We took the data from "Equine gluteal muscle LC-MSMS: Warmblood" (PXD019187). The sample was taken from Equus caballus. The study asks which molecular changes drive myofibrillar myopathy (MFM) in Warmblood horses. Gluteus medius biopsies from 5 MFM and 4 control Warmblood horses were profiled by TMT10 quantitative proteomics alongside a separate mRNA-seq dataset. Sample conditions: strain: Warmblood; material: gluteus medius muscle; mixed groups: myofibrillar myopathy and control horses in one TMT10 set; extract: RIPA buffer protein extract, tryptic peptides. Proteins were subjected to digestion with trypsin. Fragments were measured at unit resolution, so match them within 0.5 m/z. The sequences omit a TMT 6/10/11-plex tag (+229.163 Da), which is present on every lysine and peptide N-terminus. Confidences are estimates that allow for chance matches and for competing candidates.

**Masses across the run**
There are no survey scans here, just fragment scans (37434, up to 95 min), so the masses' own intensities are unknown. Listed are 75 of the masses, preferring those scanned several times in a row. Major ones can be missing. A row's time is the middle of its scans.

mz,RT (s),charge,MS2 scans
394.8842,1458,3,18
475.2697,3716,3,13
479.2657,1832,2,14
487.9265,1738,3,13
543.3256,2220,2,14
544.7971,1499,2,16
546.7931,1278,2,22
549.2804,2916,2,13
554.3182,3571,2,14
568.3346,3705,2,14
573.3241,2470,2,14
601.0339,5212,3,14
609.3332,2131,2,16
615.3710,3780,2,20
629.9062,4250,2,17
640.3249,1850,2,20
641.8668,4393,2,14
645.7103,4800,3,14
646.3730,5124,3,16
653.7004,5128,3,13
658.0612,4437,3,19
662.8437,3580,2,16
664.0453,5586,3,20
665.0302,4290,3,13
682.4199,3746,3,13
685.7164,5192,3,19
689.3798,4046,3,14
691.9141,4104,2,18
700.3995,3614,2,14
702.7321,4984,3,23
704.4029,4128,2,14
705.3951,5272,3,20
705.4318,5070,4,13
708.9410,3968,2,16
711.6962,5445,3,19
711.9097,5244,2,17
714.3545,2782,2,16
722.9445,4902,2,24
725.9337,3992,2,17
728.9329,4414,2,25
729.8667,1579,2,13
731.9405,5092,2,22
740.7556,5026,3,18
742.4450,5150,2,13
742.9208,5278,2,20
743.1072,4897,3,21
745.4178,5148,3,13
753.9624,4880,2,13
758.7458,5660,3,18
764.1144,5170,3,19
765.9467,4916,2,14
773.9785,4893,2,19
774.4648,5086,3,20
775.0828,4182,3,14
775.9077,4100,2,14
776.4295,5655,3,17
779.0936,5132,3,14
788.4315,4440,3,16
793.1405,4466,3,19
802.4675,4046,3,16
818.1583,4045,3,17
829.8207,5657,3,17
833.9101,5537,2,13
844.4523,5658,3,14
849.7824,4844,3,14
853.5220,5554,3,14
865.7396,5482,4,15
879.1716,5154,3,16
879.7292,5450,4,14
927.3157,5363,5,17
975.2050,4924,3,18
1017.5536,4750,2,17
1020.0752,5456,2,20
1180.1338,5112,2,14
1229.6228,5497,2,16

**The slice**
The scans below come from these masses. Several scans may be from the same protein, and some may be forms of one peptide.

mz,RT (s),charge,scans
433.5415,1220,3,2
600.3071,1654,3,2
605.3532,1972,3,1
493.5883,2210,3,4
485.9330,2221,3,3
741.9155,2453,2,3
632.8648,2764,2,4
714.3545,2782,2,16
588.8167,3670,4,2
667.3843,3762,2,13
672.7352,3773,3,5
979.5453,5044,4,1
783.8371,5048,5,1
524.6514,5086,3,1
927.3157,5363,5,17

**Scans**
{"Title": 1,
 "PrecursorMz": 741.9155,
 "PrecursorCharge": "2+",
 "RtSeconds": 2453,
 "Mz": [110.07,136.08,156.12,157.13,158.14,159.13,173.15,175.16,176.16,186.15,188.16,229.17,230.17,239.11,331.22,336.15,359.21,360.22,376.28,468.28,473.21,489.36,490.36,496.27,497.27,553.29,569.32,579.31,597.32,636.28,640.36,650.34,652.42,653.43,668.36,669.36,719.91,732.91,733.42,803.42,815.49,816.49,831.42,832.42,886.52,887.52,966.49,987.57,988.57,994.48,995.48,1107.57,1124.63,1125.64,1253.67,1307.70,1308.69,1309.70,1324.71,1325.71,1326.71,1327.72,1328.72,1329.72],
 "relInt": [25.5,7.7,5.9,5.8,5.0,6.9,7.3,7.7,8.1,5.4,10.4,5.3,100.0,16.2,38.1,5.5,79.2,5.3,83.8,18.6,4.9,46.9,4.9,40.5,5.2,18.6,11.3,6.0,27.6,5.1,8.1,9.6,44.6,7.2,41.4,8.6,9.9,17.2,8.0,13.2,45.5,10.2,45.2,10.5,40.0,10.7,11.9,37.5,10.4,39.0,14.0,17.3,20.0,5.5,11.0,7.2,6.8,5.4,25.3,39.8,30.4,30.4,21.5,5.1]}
Assigned peaks: y1+ (175.16); y6+ (987.57); y7+ (1124.63); b1+ (359.21); b2+ (496.27); b3+ (553.29); b6++ (597.32); b7+ (1308.69); y7-NH3+ (1107.57); a1+ (331.22); a2+ (468.28); prec-H2O++ (732.91); imm(H) (110.07); imm(W) (159.13); b1+ isotope (360.22); b2+ isotope (497.27); y6+ isotope (988.57); y7+ isotope (1125.64); b7+ isotope (1309.70)
Best candidate: EHGKPWDR
Match probability: 0.25
Also possible: none close

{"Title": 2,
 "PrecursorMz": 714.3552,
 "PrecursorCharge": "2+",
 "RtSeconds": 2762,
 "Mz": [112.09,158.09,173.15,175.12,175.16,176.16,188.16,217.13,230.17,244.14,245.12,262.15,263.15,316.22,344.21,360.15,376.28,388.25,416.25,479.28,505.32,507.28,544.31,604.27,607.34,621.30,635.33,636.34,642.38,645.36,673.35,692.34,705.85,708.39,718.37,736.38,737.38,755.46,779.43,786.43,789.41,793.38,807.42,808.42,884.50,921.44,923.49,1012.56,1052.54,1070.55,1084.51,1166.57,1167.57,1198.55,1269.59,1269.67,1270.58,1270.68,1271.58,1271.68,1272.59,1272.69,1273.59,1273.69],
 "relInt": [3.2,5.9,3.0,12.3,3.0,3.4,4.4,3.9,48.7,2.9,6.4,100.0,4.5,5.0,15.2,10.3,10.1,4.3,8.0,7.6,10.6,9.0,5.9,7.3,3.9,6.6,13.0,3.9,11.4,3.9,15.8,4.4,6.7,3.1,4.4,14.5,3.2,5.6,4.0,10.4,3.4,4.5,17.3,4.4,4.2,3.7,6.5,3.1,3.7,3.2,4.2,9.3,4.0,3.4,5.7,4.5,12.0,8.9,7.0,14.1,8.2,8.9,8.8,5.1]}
Assigned peaks: y1+ (175.12); y3+ (416.25); y5+ (692.34); y6+ (807.42); b3+ (621.30); b4+ (736.38); b6+ (1012.56); y1-NH3+ (158.09); y6-H2O+ (789.41); y7-NH3+ (921.44); b4-H2O+ (718.37); a4+ (708.39); b4+ isotope (737.38); y6+ isotope (808.42)
Best candidate: M(ox)LMDFEQLR
Match probability: 0.45
Also possible: QRGHEAEESR (0.05)
Another sequence also explains some of the peaks.

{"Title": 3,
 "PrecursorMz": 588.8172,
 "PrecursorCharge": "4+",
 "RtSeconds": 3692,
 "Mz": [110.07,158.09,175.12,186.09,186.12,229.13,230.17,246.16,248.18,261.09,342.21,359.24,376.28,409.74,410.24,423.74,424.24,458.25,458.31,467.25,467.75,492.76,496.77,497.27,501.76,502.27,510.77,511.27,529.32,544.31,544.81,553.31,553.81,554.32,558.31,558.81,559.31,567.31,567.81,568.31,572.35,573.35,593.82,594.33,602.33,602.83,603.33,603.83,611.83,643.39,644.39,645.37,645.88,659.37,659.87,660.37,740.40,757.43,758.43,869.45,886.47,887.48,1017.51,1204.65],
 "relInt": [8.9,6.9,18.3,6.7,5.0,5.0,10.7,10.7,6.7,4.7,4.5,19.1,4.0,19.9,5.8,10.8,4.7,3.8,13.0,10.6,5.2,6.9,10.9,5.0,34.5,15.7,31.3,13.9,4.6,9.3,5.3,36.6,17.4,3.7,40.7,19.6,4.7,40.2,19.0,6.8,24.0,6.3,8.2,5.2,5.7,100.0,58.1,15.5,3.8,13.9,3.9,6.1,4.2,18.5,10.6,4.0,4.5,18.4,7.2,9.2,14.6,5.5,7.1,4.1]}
Assigned peaks: y1+ (175.12); y7++ (424.24); y8++ (467.75); y9++ (510.77); y10++ (567.31); y11++ (602.83); b3++ (230.17); b4+ (572.35); b5+ (643.39); y1-NH3+ (158.09); y9-H2O++ (502.27); y10-H2O++ (558.81); y17-H2O++ (1017.51); a4+ (544.31); b4+ isotope (573.35); b5+ isotope (644.39)
Best candidate: ASALAKFALSSNSQDEVR
Match probability: 0.80
Also possible: none close

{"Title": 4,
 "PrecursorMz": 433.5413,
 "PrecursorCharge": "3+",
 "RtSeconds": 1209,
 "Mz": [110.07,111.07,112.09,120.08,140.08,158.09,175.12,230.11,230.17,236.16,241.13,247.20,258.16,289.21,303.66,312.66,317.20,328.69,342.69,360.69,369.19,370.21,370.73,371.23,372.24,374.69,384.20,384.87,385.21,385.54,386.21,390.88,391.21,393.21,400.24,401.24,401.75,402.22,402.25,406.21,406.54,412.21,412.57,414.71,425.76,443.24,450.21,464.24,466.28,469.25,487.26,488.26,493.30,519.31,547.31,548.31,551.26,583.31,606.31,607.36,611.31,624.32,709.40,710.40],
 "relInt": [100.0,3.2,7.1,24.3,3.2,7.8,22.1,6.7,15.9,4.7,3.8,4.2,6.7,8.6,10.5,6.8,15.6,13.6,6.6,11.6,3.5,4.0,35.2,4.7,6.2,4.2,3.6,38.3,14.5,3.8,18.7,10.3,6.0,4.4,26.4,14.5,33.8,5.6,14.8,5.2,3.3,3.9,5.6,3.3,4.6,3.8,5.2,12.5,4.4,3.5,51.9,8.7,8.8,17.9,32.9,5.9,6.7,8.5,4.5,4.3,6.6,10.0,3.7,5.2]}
Assigned peaks: none made
Best candidate: none found

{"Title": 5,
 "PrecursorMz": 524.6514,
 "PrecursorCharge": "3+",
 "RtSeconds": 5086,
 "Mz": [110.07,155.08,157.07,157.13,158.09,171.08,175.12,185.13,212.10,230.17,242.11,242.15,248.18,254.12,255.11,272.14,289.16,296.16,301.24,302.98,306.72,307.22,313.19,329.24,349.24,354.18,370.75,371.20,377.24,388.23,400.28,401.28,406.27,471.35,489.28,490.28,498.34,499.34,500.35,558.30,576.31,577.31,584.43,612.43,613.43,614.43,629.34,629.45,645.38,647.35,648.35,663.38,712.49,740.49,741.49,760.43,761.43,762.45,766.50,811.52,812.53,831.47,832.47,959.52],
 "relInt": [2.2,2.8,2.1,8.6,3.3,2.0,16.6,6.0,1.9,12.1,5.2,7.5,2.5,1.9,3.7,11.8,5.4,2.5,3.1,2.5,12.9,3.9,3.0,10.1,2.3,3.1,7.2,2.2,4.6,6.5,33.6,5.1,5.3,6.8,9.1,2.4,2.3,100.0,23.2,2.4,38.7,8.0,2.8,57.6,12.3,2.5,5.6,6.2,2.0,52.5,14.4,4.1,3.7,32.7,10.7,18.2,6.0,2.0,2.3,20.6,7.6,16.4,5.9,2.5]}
Assigned peaks: y1+ (175.12); y2+ (289.16); y3+ (388.23); y4+ (489.28); y5+ (576.31); y6+ (647.35); y7+ (760.43); y8+ (831.47); y9+ (959.52); b1+ (329.24); b2+ (400.28); b3+ (499.34); b4+ (612.43); b4++ (306.72); b5+ (740.49); b6+ (811.52); b6++ (406.27); b8++ (498.34); y1-H2O+ (157.13); y2-NH3+ (272.14); y5-H2O+ (558.30); y6-H2O+ (629.34); a1+ (301.24); a5+ (712.49); b2+ isotope (401.28); y4+ isotope (490.28); b3+ isotope (500.35); y5+ isotope (577.31); b4+ isotope (613.43); y6+ isotope (648.35); b5+ isotope (741.49); y7+ isotope (761.43); b6+ isotope (812.53); y8+ isotope (832.47)
Best candidate: VAVLQALASTVNR isolated at M+1
Match probability: 0.90
Also possible: none close

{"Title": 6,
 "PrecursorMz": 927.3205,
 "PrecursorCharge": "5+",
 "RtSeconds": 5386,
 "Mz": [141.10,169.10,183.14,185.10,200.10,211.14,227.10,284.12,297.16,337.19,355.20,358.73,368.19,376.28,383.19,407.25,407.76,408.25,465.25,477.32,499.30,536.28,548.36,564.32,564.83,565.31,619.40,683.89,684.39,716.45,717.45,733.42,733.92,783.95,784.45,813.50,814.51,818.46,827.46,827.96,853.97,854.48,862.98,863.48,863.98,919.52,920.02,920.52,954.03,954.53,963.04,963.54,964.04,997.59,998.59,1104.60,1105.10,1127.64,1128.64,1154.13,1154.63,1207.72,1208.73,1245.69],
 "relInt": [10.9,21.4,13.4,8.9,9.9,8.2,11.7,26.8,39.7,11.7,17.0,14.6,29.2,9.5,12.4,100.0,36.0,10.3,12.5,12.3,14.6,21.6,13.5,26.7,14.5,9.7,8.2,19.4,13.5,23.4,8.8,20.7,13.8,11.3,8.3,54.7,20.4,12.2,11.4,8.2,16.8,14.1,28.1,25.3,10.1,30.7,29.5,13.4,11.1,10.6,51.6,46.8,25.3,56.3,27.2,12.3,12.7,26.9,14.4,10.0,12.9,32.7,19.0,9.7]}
Assigned peaks: y1+ (376.28); y2+ (477.32); y3+ (548.36); y4+ (619.40); y5+ (716.45); y5++ (358.73); y6+ (813.50); y6++ (407.25); y8+ (997.59); y8++ (499.30); y10+ (1207.72); b8+ (1127.64); b8++ (564.32); b11++ (683.89); b12++ (733.42); b13++ (783.95); b14++ (827.46); b15++ (862.98); b16++ (919.52); b17++ (963.04); b20++ (1104.60); b21++ (1154.13); y5+ isotope (717.45); y6+ isotope (814.51); y8+ isotope (998.59); b8+ isotope (1128.64); y10+ isotope (1208.73)
Best candidate: YRLPPGVDPAAVTSALSPEGVLSIQAAPAPAQAPLPSPPAATK
Match probability: 0.90
Also possible: none close

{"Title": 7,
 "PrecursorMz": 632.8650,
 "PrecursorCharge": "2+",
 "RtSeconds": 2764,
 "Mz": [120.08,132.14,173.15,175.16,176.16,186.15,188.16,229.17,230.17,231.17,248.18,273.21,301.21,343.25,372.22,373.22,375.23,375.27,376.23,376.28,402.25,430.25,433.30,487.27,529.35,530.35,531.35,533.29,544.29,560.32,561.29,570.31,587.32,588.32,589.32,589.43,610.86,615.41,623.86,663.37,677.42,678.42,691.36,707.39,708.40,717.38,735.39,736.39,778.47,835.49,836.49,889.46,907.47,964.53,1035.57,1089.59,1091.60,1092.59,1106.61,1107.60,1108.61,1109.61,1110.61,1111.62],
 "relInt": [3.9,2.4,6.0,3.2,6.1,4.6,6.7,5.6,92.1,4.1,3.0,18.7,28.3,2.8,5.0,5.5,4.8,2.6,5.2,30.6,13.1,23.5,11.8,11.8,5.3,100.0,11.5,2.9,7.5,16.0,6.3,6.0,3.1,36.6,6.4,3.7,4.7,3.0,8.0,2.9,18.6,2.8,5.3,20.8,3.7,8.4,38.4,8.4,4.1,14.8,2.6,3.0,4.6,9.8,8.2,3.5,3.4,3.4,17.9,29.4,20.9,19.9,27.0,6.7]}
Assigned peaks: none made
Best candidate: unknown

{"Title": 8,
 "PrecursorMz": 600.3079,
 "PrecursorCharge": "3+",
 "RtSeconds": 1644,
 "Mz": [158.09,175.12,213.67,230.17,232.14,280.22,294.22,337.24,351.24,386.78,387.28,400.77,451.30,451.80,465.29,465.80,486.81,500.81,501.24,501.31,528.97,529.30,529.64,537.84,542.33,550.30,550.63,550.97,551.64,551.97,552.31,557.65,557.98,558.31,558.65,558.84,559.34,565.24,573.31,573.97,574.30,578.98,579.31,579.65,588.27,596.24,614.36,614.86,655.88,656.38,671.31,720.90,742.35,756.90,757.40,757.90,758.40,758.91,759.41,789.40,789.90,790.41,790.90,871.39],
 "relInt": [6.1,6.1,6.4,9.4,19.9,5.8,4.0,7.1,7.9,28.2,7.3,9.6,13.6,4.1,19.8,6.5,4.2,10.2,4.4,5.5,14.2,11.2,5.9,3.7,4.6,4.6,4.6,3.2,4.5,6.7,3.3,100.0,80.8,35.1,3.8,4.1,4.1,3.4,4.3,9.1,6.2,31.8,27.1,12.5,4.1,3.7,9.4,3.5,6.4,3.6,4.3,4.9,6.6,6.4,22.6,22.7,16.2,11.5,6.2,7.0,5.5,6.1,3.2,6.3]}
Assigned peaks: y1+ (175.12); y8++ (557.65); b3++ (230.17); y7++ or b8++ (500.81)
Best candidate: AASQVLNSM(ox)WQYR
Match probability: 0.45
Also possible: none close

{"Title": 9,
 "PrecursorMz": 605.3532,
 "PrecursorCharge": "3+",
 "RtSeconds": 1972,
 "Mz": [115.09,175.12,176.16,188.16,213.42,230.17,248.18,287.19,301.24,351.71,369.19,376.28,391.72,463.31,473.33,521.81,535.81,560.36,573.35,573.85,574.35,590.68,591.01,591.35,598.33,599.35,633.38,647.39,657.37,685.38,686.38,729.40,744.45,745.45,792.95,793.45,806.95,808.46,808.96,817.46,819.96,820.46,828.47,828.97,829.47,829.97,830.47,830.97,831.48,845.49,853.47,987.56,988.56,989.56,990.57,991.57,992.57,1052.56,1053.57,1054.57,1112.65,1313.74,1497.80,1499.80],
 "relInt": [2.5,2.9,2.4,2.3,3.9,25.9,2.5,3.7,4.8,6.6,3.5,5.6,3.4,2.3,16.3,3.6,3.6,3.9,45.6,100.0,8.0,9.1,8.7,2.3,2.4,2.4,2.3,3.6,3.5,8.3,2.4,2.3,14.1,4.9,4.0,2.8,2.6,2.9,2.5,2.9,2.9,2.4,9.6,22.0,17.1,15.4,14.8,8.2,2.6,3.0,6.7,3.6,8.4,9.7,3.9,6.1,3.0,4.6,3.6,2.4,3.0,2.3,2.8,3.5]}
Assigned peaks: y1+ (376.28); y5+ (829.47); b4+ (657.37); y2+ or b2+ (473.33)
Best candidate: ENSPIQSIRSPK
Match probability: 0.55
Also possible: none close

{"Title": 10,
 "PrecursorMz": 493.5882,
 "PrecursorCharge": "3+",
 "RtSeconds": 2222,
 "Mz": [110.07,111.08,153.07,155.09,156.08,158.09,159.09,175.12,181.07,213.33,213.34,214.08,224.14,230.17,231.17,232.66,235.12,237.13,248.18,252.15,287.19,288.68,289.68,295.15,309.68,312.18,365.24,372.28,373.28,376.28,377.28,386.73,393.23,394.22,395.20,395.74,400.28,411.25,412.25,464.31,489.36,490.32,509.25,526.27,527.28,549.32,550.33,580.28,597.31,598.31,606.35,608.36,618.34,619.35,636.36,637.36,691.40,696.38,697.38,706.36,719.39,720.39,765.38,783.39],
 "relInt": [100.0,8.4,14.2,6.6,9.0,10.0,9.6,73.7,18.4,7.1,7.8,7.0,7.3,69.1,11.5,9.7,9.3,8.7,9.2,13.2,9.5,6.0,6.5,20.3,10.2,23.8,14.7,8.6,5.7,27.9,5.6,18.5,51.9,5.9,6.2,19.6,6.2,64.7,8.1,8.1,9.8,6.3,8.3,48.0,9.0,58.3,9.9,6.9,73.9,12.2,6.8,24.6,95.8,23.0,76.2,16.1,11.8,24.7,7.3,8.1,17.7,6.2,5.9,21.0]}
Assigned peaks: y1+ (175.12); y2+ (312.18); y3+ (411.25); y4+ (526.27); y5+ (597.31); y6+ (696.38); b1+ (393.23); b3+ (549.32); b4+ (636.36); b5+ (783.39); y1-NH3+ (158.09); y2-NH3+ (295.15); y4-NH3+ (509.25); y5-NH3+ (580.28); b4-H2O+ (618.34); b5-H2O+ (765.38); a1+ (365.24); a2+ (464.31); a4+ (608.36); imm(H) (110.07); y3+ isotope (412.25); y4+ isotope (527.28); b3+ isotope (550.33); y5+ isotope (598.31); b4-H2O+ isotope (619.35); b4+ isotope (637.36); y6+ isotope (697.38)
Best candidate: YVGSM(ox)VADVHR
Match probability: 0.90
Also possible: MAGEAATEARSR (0.05)
Another sequence also explains some of the peaks.

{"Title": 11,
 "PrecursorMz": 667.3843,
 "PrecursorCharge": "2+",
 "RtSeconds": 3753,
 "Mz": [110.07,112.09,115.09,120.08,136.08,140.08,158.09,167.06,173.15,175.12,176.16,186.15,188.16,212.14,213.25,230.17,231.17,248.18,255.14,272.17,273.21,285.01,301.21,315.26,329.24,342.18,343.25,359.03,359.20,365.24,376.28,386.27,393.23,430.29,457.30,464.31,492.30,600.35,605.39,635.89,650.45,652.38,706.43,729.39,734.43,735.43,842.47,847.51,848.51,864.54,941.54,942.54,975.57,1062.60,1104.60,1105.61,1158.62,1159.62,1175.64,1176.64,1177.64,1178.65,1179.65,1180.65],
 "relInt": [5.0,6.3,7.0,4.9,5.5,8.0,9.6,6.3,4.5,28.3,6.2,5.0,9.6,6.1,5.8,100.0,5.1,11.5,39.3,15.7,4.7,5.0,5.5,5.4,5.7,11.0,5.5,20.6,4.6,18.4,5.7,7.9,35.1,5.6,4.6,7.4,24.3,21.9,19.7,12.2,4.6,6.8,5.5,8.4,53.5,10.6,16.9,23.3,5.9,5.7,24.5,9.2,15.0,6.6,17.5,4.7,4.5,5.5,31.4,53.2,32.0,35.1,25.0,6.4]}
Assigned peaks: y1+ (175.12); y3+ (359.03); y5+ (650.45); b2+ (386.27); b7+ (847.51); b8+ (975.57); b10+ (1159.62); y1-NH3+ (158.09); y3-NH3+ (342.18); imm(Y) (136.08); b7+ isotope (848.51)
Best candidate: GVLGAGYQALR
Match probability: 0.60
Also possible: LQEETGAK (0.05)
Another sequence also explains some of the peaks.

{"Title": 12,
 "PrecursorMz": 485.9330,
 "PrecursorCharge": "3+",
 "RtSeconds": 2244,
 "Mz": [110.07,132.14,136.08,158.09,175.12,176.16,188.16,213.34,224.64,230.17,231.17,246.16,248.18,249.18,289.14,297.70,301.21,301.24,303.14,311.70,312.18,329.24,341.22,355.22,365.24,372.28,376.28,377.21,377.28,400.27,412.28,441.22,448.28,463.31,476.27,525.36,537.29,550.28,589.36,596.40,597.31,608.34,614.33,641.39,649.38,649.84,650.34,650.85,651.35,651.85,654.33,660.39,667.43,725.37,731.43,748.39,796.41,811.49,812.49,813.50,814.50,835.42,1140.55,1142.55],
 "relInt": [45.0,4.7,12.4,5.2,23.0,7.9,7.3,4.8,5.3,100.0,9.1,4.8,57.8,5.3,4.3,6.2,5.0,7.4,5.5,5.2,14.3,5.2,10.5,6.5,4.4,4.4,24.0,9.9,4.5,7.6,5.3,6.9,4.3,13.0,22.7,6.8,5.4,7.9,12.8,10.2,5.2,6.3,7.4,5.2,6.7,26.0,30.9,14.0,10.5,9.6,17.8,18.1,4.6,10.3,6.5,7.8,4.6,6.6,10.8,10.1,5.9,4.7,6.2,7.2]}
Assigned peaks: y1+ (175.12); y2+ (312.18); y6++ (355.22); b1+ (329.24); b2+ (476.27); b3+ (589.36); b10++ (641.39); y1-NH3+ (158.09); b5-H2O++ (365.24); a1+ (301.24); a2+ (448.28); imm(H) (110.07)
Best candidate: VFISANPEGHR
Match probability: 0.95
Also possible: none close

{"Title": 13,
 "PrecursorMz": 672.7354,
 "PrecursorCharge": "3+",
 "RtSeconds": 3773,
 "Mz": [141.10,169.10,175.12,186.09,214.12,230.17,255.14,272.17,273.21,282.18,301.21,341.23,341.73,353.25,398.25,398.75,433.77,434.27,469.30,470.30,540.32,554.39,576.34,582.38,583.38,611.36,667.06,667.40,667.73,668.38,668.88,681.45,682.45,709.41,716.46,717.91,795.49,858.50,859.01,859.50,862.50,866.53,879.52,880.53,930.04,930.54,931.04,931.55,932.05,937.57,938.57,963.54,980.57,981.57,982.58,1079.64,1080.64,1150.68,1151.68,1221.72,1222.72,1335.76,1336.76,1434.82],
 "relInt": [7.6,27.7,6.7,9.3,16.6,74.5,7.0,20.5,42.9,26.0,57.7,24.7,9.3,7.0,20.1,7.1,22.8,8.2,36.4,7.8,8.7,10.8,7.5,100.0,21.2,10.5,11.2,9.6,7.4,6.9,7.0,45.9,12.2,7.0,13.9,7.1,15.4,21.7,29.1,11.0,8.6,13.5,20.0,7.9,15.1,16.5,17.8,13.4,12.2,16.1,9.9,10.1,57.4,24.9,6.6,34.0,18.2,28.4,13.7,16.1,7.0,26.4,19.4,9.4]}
Assigned peaks: y1+ (175.12); y2+ (272.17); y11+ (1335.76); y12+ (1434.82); y12++ (717.91); b3+ (582.38); b4+ (681.45); b4++ (341.23); y2-NH3+ (255.14); prec-H2O+++ (667.06); b3+ isotope (583.38); b4+ isotope (682.45); y11+ isotope (1336.76)
Best candidate: TNHVIRRLELSVPPR
Match probability: 0.99
Also possible: none close

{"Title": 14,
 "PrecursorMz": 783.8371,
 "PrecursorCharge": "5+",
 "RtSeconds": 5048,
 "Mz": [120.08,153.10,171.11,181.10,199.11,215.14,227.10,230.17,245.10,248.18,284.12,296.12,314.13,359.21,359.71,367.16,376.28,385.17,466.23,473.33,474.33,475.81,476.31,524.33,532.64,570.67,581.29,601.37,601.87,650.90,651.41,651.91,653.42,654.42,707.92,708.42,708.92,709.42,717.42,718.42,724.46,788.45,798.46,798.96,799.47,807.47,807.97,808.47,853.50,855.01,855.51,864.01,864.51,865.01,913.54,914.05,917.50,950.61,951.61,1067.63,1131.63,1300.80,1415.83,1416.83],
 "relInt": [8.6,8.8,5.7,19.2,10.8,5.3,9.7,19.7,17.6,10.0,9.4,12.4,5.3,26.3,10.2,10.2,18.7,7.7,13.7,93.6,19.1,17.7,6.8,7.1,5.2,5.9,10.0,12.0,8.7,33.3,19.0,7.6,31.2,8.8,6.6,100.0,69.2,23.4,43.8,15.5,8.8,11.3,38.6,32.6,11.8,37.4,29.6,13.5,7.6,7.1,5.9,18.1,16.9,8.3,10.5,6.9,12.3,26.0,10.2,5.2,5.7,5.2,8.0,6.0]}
Assigned peaks: y1+ (376.28); y2++ (245.10); y26+++ (1131.63); y1-NH3+ (359.21); y5+ or b6+ (788.45)
Best candidate: VPPPAPPSKPKEAEEAPASTNESQDSPLK
Match probability: 0.50
Also possible: none close

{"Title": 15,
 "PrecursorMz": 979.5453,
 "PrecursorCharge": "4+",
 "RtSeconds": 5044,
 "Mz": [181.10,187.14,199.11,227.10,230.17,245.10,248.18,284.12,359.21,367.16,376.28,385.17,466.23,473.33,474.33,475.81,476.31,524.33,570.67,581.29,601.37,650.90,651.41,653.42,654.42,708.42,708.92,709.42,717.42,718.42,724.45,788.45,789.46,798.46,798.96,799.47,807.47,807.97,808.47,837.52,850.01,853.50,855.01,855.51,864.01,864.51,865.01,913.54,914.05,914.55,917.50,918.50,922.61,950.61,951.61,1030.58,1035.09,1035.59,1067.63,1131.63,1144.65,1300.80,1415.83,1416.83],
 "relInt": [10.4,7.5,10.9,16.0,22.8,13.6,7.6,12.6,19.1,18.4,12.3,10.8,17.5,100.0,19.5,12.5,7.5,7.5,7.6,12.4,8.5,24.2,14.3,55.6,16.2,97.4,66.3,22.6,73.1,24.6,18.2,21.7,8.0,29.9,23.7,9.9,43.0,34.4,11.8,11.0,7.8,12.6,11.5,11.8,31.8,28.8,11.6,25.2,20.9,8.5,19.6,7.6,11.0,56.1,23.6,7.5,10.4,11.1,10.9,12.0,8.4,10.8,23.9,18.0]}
Assigned peaks: y1+ (376.28); y2++ (245.10); y14++ (837.52); y1-NH3+ (359.21); y5+ or b6+ (788.45)
Best candidate: VPPPAPPSKPKEAEEAPASTNESQDSPLK
Match probability: 0.50
Also possible: none close

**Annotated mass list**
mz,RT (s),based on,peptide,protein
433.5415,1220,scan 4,unknown,-
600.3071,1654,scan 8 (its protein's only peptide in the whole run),AASQVLNSM(ox)WQYR (only a guess),"CTNND2, if the peptide is right (rests on one peptide)"
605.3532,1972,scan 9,ENSPIQSIRSPK (uncertain),"TICRR, if the peptide is right"
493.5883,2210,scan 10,YVGSM(ox)VADVHR,FBP2
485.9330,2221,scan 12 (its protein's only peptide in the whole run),VFISANPEGHR,Uncharacterized protein (A0A9L0RNQ6) (rests on one peptide)
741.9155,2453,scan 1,EHGKPWDR (only a guess),-
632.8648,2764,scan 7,unknown,-
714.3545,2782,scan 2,M(ox)LMDFEQLR (only a guess),-
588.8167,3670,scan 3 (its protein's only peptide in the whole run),ASALAKFALSSNSQDEVR (uncertain),"HMGCR, if the peptide is right (rests on one peptide)"
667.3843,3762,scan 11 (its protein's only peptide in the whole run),GVLGAGYQALR (uncertain),"IKBKE, if the peptide is right (rests on one peptide)"
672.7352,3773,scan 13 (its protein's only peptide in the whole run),TNHVIRRLELSVPPR,RAB18 (rests on one peptide)
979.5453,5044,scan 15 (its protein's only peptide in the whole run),VPPPAPPSKPKEAEEAPASTNESQDSPLK (only a guess),"SH3PXD2A, if the peptide is right (rests on one peptide)"
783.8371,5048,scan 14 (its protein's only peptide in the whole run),VPPPAPPSKPKEAEEAPASTNESQDSPLK (uncertain),"SH3PXD2A, if the peptide is right (rests on one peptide)"
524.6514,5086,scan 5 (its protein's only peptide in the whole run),VAVLQALASTVNR isolated at M+1,PTCD3 (rests on one peptide)
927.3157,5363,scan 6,YRLPPGVDPAAVTSALSPEGVLSIQAAPAPAQAPLPSPPAATK,-